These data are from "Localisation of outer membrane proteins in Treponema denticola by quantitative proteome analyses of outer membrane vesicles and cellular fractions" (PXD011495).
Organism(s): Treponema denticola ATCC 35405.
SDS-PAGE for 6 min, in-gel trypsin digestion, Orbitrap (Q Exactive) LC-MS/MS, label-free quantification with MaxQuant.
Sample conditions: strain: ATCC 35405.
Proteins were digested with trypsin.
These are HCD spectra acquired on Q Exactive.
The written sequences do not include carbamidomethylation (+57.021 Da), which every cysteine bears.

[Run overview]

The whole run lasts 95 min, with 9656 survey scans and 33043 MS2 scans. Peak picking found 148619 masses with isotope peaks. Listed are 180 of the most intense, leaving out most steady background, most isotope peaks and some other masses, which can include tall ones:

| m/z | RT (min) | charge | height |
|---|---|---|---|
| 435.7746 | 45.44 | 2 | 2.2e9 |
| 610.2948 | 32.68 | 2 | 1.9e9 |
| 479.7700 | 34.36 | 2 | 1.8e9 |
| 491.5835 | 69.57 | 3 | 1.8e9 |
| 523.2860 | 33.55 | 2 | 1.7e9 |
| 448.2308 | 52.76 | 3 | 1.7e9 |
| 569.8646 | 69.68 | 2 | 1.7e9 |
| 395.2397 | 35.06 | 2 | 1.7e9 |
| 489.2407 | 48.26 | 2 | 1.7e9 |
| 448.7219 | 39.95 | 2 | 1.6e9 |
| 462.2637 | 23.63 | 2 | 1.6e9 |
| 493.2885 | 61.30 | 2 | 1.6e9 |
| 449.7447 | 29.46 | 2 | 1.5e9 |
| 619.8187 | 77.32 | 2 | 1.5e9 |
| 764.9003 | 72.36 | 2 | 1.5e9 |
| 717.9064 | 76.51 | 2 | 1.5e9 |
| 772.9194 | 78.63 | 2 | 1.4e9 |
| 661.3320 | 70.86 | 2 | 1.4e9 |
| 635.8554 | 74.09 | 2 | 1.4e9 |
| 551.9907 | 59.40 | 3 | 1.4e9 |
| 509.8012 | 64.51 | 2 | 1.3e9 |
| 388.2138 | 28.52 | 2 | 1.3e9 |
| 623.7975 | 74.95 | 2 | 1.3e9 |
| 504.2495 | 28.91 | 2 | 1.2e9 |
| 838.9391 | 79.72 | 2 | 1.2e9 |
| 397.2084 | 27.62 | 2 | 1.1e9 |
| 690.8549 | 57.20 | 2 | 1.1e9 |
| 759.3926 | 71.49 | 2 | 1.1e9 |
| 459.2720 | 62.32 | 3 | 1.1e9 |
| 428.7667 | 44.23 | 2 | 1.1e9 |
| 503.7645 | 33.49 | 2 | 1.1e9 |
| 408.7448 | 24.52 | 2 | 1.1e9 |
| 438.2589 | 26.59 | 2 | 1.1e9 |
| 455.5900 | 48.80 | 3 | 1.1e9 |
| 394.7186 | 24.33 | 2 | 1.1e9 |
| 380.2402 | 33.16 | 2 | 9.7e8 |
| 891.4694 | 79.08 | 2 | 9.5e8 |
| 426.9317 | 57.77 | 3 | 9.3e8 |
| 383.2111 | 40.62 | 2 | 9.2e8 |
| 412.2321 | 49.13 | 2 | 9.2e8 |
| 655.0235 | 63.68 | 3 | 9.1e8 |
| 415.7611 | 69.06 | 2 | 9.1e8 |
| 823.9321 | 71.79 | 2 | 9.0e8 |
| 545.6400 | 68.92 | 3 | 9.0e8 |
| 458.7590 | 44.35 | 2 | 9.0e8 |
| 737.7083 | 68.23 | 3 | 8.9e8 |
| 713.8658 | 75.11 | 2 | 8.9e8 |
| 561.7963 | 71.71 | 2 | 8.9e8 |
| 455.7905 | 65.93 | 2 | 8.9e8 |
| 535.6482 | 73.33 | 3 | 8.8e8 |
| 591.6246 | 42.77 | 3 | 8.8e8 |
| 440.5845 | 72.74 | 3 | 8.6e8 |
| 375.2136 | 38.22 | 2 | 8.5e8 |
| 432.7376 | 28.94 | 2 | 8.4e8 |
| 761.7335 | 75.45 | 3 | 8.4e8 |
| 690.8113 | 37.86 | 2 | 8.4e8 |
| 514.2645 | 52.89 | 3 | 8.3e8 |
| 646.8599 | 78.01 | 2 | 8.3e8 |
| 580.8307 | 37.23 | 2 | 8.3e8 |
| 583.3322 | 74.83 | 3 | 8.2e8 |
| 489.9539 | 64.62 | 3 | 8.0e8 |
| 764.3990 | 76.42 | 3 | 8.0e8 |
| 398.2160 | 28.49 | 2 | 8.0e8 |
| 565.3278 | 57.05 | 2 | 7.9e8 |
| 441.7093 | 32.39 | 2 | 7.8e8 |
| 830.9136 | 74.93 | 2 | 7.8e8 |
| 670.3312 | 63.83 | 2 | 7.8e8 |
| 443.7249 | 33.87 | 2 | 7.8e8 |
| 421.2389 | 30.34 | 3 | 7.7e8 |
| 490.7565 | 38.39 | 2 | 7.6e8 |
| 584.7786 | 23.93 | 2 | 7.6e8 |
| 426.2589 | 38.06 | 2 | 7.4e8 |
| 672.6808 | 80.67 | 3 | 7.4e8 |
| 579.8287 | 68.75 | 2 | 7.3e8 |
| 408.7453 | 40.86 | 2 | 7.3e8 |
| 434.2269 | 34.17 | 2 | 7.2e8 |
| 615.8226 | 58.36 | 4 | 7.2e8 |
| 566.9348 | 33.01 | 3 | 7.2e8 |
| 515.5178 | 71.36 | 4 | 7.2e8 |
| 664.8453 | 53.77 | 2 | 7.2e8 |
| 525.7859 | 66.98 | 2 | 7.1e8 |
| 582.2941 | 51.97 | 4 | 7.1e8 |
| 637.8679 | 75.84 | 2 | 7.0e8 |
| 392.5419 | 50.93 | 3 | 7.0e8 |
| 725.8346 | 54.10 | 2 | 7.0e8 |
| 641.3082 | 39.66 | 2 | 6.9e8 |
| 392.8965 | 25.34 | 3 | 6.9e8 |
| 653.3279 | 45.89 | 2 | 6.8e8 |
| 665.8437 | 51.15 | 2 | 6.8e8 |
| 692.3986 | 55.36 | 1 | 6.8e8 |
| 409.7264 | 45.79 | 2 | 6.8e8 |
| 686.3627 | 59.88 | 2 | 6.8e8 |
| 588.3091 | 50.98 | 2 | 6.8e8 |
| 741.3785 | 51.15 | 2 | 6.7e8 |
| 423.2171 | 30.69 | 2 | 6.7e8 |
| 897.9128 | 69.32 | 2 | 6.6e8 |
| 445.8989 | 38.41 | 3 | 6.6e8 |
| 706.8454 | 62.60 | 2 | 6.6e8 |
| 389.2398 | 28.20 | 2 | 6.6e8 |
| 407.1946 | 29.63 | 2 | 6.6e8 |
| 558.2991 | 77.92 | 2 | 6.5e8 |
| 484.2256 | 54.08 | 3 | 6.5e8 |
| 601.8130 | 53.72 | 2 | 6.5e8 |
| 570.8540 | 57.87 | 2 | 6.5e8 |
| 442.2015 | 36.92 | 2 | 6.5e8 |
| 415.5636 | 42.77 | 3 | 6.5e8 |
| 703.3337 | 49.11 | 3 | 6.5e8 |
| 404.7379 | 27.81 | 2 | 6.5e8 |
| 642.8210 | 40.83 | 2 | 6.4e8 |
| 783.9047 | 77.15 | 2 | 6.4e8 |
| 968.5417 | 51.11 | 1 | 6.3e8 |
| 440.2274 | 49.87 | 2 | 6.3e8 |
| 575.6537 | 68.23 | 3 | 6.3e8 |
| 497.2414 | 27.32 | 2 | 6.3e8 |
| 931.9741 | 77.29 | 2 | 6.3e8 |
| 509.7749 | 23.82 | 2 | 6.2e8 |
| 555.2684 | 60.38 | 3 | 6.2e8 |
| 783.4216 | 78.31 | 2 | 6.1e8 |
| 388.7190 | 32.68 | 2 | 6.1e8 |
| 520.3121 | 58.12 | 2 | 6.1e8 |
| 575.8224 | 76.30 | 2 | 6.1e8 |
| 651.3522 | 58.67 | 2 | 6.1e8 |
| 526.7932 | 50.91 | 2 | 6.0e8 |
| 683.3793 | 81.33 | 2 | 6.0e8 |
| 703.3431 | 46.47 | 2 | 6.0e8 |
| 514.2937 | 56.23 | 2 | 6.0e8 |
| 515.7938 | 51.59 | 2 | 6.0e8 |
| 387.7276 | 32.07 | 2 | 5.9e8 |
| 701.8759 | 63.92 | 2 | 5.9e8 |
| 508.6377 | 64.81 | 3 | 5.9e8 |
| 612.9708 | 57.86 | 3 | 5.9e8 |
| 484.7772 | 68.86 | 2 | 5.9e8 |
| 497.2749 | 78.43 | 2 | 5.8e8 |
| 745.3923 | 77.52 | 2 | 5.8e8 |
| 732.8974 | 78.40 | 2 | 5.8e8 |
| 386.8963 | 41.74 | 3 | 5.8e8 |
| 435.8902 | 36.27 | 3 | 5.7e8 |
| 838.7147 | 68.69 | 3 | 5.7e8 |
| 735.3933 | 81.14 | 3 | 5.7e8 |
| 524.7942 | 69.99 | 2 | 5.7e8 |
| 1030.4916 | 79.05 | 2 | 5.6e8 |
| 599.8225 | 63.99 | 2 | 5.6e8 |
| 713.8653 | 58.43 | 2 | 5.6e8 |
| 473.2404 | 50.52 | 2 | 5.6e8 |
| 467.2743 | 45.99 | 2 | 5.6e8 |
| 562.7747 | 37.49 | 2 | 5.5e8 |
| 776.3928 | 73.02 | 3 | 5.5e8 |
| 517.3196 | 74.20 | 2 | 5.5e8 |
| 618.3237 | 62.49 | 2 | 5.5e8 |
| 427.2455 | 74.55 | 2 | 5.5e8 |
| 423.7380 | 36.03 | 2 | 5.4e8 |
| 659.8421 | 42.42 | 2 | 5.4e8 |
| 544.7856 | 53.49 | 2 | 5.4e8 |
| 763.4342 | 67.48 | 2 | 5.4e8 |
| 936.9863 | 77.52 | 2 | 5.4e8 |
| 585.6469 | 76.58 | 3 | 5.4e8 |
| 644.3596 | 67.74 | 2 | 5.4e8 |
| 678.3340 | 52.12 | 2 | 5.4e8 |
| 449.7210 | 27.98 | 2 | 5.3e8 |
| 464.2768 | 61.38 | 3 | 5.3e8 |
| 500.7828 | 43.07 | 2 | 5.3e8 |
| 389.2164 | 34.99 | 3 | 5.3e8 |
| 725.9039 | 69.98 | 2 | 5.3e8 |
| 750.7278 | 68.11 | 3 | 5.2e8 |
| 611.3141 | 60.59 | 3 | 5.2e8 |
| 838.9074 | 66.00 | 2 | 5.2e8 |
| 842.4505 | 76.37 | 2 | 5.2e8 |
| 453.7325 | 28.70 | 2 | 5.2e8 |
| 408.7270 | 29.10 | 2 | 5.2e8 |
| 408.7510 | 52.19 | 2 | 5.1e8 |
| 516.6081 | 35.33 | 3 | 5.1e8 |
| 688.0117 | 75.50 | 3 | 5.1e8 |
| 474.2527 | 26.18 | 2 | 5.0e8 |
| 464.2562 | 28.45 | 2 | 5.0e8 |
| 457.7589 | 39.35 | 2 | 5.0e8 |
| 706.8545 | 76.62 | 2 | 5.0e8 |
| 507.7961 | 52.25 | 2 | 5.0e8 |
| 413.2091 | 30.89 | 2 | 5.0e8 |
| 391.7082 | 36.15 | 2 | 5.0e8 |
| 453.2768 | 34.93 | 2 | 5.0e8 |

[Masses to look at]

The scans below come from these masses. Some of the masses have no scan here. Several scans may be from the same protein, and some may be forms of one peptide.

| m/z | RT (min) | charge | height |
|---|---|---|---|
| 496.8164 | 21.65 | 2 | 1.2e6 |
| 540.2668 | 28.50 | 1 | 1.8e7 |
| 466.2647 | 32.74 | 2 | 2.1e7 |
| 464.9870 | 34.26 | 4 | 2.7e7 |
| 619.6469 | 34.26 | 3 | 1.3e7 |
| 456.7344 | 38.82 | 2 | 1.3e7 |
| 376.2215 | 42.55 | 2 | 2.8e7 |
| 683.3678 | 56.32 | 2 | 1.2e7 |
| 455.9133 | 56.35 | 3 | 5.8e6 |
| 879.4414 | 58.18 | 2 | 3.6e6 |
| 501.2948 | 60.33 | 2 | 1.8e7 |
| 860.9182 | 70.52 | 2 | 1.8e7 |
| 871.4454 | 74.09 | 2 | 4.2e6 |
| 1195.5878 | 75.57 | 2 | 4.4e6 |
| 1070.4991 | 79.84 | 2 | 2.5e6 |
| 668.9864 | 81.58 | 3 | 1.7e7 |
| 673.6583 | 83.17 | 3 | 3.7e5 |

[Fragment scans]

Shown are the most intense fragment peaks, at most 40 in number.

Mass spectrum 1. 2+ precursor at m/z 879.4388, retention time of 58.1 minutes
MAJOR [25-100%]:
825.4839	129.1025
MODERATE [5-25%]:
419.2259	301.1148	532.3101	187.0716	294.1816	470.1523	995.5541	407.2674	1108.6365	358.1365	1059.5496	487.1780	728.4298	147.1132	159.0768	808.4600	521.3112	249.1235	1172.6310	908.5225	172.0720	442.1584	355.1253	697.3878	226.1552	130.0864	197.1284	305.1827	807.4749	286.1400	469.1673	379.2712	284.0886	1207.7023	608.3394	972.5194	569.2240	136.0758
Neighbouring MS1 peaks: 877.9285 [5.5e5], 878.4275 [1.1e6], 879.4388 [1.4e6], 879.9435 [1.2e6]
Candidates:
1) DANGEVLSM[Oxidation]PPVINSAK (confident)
Protein: Phenylalanine--tRNA ligase beta subunit (pheT, Q73LD8)
Labelled peaks: y1-H2O (129.1025); y1-NH3 (130.0864); y1 (147.1132); a2 (159.0768); NG internal (172.0720); b2 (187.0716); PV internal (197.1284); b3-NH3 (284.0886); GEV internal (286.1400); PPV internal (294.1816); b3 (301.1148); y3 (305.1827); b4 (358.1365); PPVI internal (407.2674); y4 (419.2259); b5-H2O (469.1673); b5-NH3 (470.1523); b5 (487.1780); PPVIN internal (521.3112); y5 (532.3101); b6-NH3 (569.2240); PPVINS internal (608.3394); y7 (728.4298); y8-H2O (807.4749); y8-NH3 (808.4600); y8 (825.4839); y9-CH4SO (908.5225); y9 (972.5194); y10-CH4SO (995.5541); y10 (1059.5496); y11-CH4SO (1108.6365); y11 (1172.6310); y12-CH4SO (1207.7023)

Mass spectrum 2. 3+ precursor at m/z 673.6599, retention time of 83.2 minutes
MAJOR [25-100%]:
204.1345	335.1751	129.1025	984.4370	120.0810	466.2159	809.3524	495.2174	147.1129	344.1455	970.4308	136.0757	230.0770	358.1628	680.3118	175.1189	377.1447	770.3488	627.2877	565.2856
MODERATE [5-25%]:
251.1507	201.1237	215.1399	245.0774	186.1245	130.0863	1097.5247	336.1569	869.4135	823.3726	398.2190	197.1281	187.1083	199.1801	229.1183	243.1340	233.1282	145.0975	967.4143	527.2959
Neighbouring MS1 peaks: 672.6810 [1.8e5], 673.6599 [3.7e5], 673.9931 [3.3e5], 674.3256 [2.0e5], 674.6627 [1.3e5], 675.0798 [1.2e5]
Candidates:
1) NDFLHE[Methyl]VDIIEDVMMGK (probable)
Protein: Phenylalanine--tRNA ligase beta subunit (pheT, Q73LD8)
Labelled peaks: imm F (120.0810); y1-H2O (129.1025); y1-NH3 (130.0863); y1 (147.1129); y2-H2O (186.1245); y2-NH3 (187.1083); DI-CO internal (201.1237); y2 (204.1345); E[Methyl]V-CO internal (215.1399); DI internal (229.1183); b2 (230.0770); E[Methyl]V internal (243.1340); ED internal (245.0774); LH internal (251.1507); y3 (335.1751); EDV internal (344.1455); E[Methyl]VD internal (358.1628); b3 (377.1447); FLH internal (398.2190); y4 (466.2159); HE[Methyl]VD internal (495.2174); y5 (565.2856); b5 (627.2877); y6 (680.3118); b6 (770.3488); y7 (809.3524); b7 (869.4135); b8-NH3 (967.4143); b8 (984.4370); b9 (1097.5247)

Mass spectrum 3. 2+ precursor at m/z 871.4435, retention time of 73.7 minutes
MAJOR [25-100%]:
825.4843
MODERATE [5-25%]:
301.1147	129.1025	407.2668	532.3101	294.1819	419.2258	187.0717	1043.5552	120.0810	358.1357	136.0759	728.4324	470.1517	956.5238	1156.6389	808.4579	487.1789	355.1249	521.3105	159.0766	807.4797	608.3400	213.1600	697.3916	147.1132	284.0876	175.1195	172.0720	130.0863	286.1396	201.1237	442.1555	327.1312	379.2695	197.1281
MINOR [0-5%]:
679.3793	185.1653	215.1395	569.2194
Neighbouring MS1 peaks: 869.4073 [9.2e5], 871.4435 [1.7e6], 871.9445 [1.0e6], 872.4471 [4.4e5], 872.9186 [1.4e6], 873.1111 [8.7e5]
Against scan 1, the neutral mass is about 15.99 Da lighter. Shared peaks include that scan's b3, b4, b5, y1, y4, y5, y7 and y8. Shifted by that mass: scan 1's y9 to 956.5238, y10 to 1043.5552, y11 to 1156.6389.
Candidates:
1) DANGEVLSMPPVINSAK (confident)
Protein: Phenylalanine--tRNA ligase beta subunit (pheT, Q73LD8)
Labelled peaks: y1-H2O (129.1025); y1-NH3 (130.0863); y1 (147.1132); a2 (159.0766); NG internal (172.0720); VL-CO internal (185.1653); b2 (187.0717); PV internal (197.1281); y2-NH3 (201.1237); VL internal (213.1600); b3-NH3 (284.0876); GEV internal (286.1396); PPV internal (294.1819); b3 (301.1147); b4 (358.1357); PPVI internal (407.2668); y4 (419.2258); b5-NH3 (470.1517); b5 (487.1789); PPVIN internal (521.3105); y5 (532.3101); b6-NH3 (569.2194); PPVINS internal (608.3400); y7 (728.4324); y8-H2O (807.4797); y8-NH3 (808.4579); y8 (825.4843); y9 (956.5238); y10 (1043.5552); y11 (1156.6389)

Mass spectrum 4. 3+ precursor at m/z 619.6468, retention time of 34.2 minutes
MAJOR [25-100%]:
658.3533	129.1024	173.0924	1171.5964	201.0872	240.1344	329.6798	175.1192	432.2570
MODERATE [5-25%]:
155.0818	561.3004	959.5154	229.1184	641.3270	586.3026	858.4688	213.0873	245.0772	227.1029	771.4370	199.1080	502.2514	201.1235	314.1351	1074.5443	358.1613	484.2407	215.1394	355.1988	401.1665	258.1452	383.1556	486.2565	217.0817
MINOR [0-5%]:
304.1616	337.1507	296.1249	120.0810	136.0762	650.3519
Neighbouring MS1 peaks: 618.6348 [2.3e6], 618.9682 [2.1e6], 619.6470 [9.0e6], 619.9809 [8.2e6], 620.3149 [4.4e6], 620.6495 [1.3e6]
Candidates:
1) AELDEKPDTSLPEKER (confident)
Protein: Phenylalanine--tRNA ligase beta subunit (pheT, Q73LD8)
Labelled peaks: a2 (173.0924); y1 (175.1192); PE-CO internal (199.1080); b2 (201.0872); SL internal (201.1235); PD internal (213.0873); DT internal (217.0817); PE internal (227.1029); LD internal (229.1184); EK-H2O internal (240.1344); DE internal (245.0772); EK internal (258.1452); PDT-H2O internal (296.1249); y2 (304.1616); PDT internal (314.1351); y5++ (329.6798); EKP internal (355.1988); ELD internal (358.1613); PDTS internal (401.1665); y3 (432.2570); PEKE internal (484.2407); LDEK internal (486.2565); y4 (561.3004); y10++ (586.3026); y5-NH3 (641.3270); y11++ (650.3519); y5 (658.3533); y6 (771.4370); y7 (858.4688); y8 (959.5154); y9 (1074.5443); y10 (1171.5964)

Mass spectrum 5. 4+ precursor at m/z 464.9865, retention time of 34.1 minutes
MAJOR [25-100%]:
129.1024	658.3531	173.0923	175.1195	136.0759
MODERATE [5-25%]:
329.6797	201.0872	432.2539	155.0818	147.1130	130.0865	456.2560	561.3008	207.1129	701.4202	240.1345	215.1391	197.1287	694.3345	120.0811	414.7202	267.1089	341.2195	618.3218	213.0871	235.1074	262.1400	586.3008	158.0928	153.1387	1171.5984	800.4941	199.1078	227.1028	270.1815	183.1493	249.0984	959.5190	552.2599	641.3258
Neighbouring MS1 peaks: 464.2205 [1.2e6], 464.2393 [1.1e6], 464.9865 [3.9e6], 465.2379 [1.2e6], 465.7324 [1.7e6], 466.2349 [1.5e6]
Same neutral mass as scan 4, at another charge and at about the same time. Shared peaks include that scan's y1, y3, y4, y5, y5++, y8, y10 and y10++.
Candidates:
1) AELDEKPDTSLPEKER (probable)
Protein: Phenylalanine--tRNA ligase beta subunit (pheT, Q73LD8)
Labelled peaks: y1-NH3 (158.0928); a2 (173.0923); y1 (175.1195); b2 (201.0872); y5++ (329.6797); y3 (432.2539); y4 (561.3008); y10++ (586.3008); y5-NH3 (641.3258); y5 (658.3531); y8 (959.5190); y10 (1171.5984)

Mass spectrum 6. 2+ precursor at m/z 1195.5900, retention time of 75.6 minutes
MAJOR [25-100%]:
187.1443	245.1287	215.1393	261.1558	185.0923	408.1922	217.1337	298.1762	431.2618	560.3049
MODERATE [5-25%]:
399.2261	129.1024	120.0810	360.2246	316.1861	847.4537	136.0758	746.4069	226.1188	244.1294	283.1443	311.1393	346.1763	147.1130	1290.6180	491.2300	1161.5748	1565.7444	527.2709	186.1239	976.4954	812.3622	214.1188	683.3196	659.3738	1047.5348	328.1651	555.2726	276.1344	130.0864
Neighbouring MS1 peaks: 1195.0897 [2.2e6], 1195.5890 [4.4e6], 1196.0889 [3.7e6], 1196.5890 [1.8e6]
Candidates:
1) TITTPFYFQENAETSVEAVNK via the M+1 peak (confident)
Protein: Phenylalanine--tRNA ligase beta subunit (pheT, Q73LD8)
Labelled peaks: imm F (120.0810); y1-H2O (129.1024); y1-NH3 (130.0864); imm Y (136.0758); y1 (147.1130); VN-CO internal (186.1239); a2 (187.1443); VN internal (214.1188); b2 (215.1393); PF-CO internal (217.1337); y2-NH3 (244.1294); PF internal (245.1287); y2 (261.1558); FQ internal (276.1344); FY-CO internal (283.1443); b3-H2O (298.1762); FY internal (311.1393); b3 (316.1861); TPF-H2O internal (328.1651); TPF internal (346.1763); y3 (360.2246); b4-H2O (399.2261); PFY internal (408.1922); y4 (431.2618); y5 (560.3049); y6 (659.3738); PFYFQ internal (683.3196); y7 (746.4069); PFYFQE internal (812.3622); y8 (847.4537); y9 (976.4954); y10 (1047.5348); y11 (1161.5748); y12 (1290.6180); y14 (1565.7444)

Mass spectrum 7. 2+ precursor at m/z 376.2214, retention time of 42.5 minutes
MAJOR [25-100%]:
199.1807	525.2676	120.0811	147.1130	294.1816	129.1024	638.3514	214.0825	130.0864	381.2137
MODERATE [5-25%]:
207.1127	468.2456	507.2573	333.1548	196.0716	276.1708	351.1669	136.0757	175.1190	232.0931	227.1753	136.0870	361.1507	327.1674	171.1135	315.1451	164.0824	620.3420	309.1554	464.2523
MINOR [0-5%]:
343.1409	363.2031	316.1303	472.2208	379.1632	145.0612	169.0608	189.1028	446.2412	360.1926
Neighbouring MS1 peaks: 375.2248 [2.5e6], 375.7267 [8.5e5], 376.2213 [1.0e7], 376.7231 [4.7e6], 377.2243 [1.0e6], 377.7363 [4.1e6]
Candidates:
1) LLGSSFK (confident)
Protein: Phenylalanine--tRNA ligase beta subunit (pheT, Q73LD8)
Labelled peaks: imm F (120.0811); y1-H2O (129.1024); y1-NH3 (130.0864); GS internal (145.0612); y1 (147.1130); LG internal (171.1135); a2 (199.1807); GSS-H2O internal (214.0825); b2 (227.1753); GSS internal (232.0931); y2-H2O (276.1708); y2 (294.1816); y3-H2O (363.2031); GSSF internal (379.1632); y3 (381.2137); y4 (468.2456); y5-H2O (507.2573); y5 (525.2676); y6-H2O (620.3420); y6 (638.3514)

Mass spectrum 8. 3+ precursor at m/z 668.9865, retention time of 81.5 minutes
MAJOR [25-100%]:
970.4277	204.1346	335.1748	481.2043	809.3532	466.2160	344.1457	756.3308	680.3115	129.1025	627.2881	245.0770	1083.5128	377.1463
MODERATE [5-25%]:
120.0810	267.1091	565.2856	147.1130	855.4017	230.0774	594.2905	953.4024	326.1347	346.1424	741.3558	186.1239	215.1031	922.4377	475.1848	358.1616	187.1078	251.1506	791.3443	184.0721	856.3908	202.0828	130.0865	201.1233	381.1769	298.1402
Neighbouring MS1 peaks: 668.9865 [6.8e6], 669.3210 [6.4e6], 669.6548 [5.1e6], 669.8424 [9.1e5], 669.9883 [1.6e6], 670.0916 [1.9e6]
Relative to scan 2, the neutral mass is about 14.02 Da lighter. Recurring here: that scan's b5, y1, y2, y3, y4, y5, y6 and y7. Shifted by that mass: scan 2's b6 to 756.3308, b7 to 855.4017, b8 to 970.4277, b9 to 1083.5128.
Candidates:
1) NDFLHEVDIIEDVMMGK (confident)
Protein: Phenylalanine--tRNA ligase beta subunit (pheT, Q73LD8)
Labelled peaks: imm F (120.0810); y1-H2O (129.1025); y1-NH3 (130.0865); y1 (147.1130); y2-H2O (186.1239); y2-NH3 (187.1078); a2 (202.0828); y2 (204.1346); VD internal (215.1031); b2 (230.0774); ED internal (245.0770); LH internal (251.1506); HE internal (267.1091); EVD-H2O internal (326.1347); y3 (335.1748); EVD internal (344.1457); DVM internal (346.1424); IED internal (358.1616); b3 (377.1463); y4 (466.2160); EDVM internal (475.1848); HEVD internal (481.2043); y5 (565.2856); b5 (627.2881); y6 (680.3115); b6 (756.3308); y7-H2O (791.3443); y7 (809.3532); b7 (855.4017); y8 (922.4377); b8-NH3 (953.4024); b8 (970.4277); b9 (1083.5128)

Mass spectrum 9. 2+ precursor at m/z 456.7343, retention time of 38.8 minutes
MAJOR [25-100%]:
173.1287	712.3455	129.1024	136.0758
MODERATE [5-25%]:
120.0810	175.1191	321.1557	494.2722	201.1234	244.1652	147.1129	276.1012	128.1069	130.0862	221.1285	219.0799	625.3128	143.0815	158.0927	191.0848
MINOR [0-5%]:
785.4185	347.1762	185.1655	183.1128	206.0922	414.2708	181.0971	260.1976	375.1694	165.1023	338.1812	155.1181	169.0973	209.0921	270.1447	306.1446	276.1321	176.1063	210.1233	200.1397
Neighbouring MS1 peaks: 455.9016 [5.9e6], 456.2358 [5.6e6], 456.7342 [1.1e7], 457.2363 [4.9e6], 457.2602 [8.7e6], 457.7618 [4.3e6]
Candidates:
1) TVSMGVYR (confident)
Protein: Phenylalanine--tRNA ligase beta subunit (pheT, Q73LD8)
Labelled peaks: imm Y (136.0758); y1-NH3 (158.0927); a2 (173.1287); y1 (175.1191); b2-H2O (183.1128); SM-CO internal (191.0848); b2 (201.1234); SM internal (219.0799); b3-H2O (270.1447); SMG internal (276.1012); y2-NH3 (321.1557); y2 (338.1812); VSMG internal (375.1694); y4 (494.2722); y5 (625.3128); y6 (712.3455)

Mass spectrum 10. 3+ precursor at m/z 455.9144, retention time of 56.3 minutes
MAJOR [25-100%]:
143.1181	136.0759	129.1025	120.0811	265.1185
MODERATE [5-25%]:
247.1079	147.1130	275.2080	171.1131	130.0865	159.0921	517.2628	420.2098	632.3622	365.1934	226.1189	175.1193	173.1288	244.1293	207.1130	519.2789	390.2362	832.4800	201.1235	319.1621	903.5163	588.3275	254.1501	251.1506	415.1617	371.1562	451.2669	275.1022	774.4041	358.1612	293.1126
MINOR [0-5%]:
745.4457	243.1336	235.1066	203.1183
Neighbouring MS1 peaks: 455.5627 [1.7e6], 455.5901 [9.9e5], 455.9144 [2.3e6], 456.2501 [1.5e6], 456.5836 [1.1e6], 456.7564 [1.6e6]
Candidates:
1) GIEYASLLEDKK (confident)
Protein: Phenylalanine--tRNA ligase beta subunit (pheT, Q73LD8)
Labelled peaks: y1-H2O (129.1025); y1-NH3 (130.0865); imm Y (136.0759); a2 (143.1181); y1 (147.1130); b2 (171.1131); SL-CO internal (173.1288); SL internal (201.1235); YA-CO internal (207.1130); YA internal (235.1066); IE internal (243.1336); DK internal (244.1293); EY-CO internal (265.1185); EY-H2O internal (275.1022); y2 (275.2080); EY internal (293.1126); LED internal (358.1612); y3 (390.2362); y4 (519.2789); y5 (632.3622); y6 (745.4457); y7 (832.4800); y8 (903.5163)

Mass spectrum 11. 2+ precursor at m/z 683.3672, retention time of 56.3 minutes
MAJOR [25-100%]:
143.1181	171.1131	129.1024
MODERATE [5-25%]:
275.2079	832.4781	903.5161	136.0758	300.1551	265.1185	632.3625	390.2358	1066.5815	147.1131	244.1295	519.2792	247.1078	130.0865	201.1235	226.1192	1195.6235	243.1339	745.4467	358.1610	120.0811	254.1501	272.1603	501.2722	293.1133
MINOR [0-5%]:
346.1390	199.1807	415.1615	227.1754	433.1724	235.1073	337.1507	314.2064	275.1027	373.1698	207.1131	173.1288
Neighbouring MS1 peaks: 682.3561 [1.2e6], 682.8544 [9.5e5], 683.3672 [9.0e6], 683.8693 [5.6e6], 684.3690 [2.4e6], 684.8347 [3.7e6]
The same neutral mass as scan 10, in a different charge state and at about the same time. Recurring here: scan 10's y1, y2, y3, y4, y5, y6, y7 and y8.
Candidates:
1) GIEYASLLEDKK (confident)
Protein: Phenylalanine--tRNA ligase beta subunit (pheT, Q73LD8)
Labelled peaks: y1-H2O (129.1024); y1-NH3 (130.0865); imm Y (136.0758); a2 (143.1181); y1 (147.1131); b2 (171.1131); SL-CO internal (173.1288); LL-CO internal (199.1807); SL internal (201.1235); YA-CO internal (207.1131); LL internal (227.1754); YA internal (235.1073); IE internal (243.1339); DK internal (244.1295); EY-CO internal (265.1185); a3 (272.1603); EY-H2O internal (275.1027); y2 (275.2079); EY internal (293.1133); b3 (300.1551); SLL internal (314.2064); LED internal (358.1610); EDK internal (373.1698); y3 (390.2358); y4-H2O (501.2722); y4 (519.2792); y5 (632.3625); y6 (745.4467); y7 (832.4781); y8 (903.5161); y9 (1066.5815); y10 (1195.6235)

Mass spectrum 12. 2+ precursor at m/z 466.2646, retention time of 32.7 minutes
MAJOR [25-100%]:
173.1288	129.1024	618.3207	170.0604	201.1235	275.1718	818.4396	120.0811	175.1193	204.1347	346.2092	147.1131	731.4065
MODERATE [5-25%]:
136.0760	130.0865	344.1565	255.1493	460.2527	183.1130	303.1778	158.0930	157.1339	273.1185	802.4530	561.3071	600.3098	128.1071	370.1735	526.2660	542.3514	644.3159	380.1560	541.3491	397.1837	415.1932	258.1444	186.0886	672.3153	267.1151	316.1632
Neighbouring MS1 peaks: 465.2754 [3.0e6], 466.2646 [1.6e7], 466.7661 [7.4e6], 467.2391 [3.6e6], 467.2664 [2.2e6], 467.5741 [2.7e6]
Candidates:
1) ISLGTNAAGK (confident)
Protein: Membrane protein, putative (TDE_0176, Q73RB5)
Labelled peaks: y1-H2O (129.1024); y1-NH3 (130.0865); y1 (147.1131); NA-CO internal (158.0930); a2 (173.1288); b2-H2O (183.1130); NA internal (186.0886); b2 (201.1235); y2 (204.1347); y3-NH3 (258.1444); GTN internal (273.1185); y3 (275.1718); GTNA internal (344.1565); y4 (346.2092); y5 (460.2527); y7-H2O (600.3098); y7 (618.3207); y8 (731.4065); y9 (818.4396)

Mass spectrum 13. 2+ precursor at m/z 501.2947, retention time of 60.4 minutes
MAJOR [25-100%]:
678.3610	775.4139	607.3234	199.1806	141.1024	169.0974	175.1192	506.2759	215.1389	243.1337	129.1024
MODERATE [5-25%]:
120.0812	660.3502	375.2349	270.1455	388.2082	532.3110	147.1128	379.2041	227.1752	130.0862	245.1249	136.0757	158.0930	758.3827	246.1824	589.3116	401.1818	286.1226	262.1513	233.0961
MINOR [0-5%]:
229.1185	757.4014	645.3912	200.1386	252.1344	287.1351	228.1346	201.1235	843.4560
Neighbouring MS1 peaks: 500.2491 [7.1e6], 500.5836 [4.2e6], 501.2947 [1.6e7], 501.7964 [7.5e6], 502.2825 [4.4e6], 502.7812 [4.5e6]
Candidates:
1) LLPATMLSR (confident)
Protein: Phenylalanine--tRNA ligase beta subunit (pheT, Q73LD8)
Labelled peaks: PA-CO internal (141.1024); y1-NH3 (158.0930); PA internal (169.0974); y1 (175.1192); a2 (199.1806); LS internal (201.1235); b2 (227.1752); TM internal (233.0961); y2-NH3 (245.1249); PAT-H2O internal (252.1344); y2 (262.1513); PAT internal (270.1455); y3 (375.2349); y7-H2O++ (379.2041); y7++ (388.2082); y4 (506.2759); y5-H2O (589.3116); y5 (607.3234); y6-H2O (660.3502); y6 (678.3610); y7-H2O (757.4014); y7-NH3 (758.3827); y7 (775.4139)

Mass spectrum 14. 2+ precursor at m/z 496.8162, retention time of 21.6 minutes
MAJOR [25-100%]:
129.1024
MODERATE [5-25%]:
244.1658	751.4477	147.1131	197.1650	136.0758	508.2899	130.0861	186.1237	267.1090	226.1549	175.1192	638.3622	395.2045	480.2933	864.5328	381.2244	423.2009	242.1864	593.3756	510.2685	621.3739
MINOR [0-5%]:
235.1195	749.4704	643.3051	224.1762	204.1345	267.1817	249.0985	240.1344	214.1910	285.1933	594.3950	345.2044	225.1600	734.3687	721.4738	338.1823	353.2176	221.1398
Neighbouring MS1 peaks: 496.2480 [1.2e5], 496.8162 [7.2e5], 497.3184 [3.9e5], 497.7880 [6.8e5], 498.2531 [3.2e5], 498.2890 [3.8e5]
Candidates:
1) KILKEHPK (confident)
Protein: Phenylalanine--tRNA ligase beta subunit (pheT, Q73LD8)
Labelled peaks: y1-H2O (129.1024); y1-NH3 (130.0861); y1 (147.1131); a2 (214.1910); b2-H2O (224.1762); b2-NH3 (225.1600); y2-H2O (226.1549); b2 (242.1864); y2 (244.1658); y3 (381.2244); KEH internal (395.2045); LKEH internal (508.2899); y4 (510.2685); b5-H2O (594.3950); y5 (638.3622); a6 (721.4738); b6 (749.4704); y6 (751.4477); y7 (864.5328)

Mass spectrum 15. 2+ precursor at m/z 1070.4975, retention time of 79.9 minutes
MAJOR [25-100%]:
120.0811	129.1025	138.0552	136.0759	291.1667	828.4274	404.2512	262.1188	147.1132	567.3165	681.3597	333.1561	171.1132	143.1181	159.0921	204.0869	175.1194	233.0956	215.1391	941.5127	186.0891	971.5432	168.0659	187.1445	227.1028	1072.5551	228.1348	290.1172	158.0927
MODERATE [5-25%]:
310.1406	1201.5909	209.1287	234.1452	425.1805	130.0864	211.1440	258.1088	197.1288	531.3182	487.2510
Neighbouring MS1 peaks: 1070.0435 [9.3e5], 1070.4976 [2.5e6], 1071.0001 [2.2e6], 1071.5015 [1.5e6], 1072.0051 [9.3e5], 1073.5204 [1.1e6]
Candidates:
1) GLMTGMGYQEMIFNYLGSK (confident)
Protein: Phenylalanine--tRNA ligase beta subunit (pheT, Q73LD8)
Labelled peaks: imm F (120.0811); y1-H2O (129.1025); y1-NH3 (130.0864); imm Y (136.0759); a2 (143.1181); y1 (147.1132); b2 (171.1132); MT internal (233.0956); y2 (234.1452); QE internal (258.1088); FN internal (262.1188); MTG internal (290.1172); y3 (291.1667); y4 (404.2512); FNY internal (425.1805); y5 (567.3165); y6 (681.3597); y7 (828.4274); y8 (941.5127); y9 (1072.5551); y10 (1201.5909)

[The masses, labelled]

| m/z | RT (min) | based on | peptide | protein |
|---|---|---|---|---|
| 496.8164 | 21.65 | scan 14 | KILKEHPK | pheT |
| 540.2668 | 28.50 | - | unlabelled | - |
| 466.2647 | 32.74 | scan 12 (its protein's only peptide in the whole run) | ISLGTNAAGK | Membrane protein, putative (Q73RB5) (rests on one peptide) |
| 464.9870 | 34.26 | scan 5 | AELDEKPDTSLPEKER | pheT |
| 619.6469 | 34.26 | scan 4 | AELDEKPDTSLPEKER | pheT |
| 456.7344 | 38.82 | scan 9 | TVSMGVYR | pheT |
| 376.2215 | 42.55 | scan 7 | LLGSSFK | pheT |
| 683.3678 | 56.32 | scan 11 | GIEYASLLEDKK | pheT |
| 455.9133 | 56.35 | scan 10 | GIEYASLLEDKK | pheT |
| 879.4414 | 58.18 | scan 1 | DANGEVLSM[Oxidation]PPVINSAK | pheT |
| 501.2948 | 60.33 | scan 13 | LLPATMLSR | pheT |
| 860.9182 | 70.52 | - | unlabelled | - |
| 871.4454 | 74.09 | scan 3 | DANGEVLSMPPVINSAK | pheT |
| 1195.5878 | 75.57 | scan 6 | TITTPFYFQENAETSVEAVNK via the M+1 peak | pheT |
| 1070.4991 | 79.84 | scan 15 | GLMTGMGYQEMIFNYLGSK | pheT |
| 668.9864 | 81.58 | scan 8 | NDFLHEVDIIEDVMMGK | pheT |
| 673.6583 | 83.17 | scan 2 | NDFLHE[Methyl]VDIIEDVMMGK | pheT |

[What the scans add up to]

- Scans 1, 2, 3, 4, 5, 6, 7, 8, 9, 10, 11, 13, 14 and 15: 10 peptides of Phenylalanine--tRNA ligase beta subunit (pheT, Q73LD8). These scans cover residues 41-56, 159-166, 199-218, 225-241, 298-325, 356-372, 390-398 and 402-420 of its 584 residues.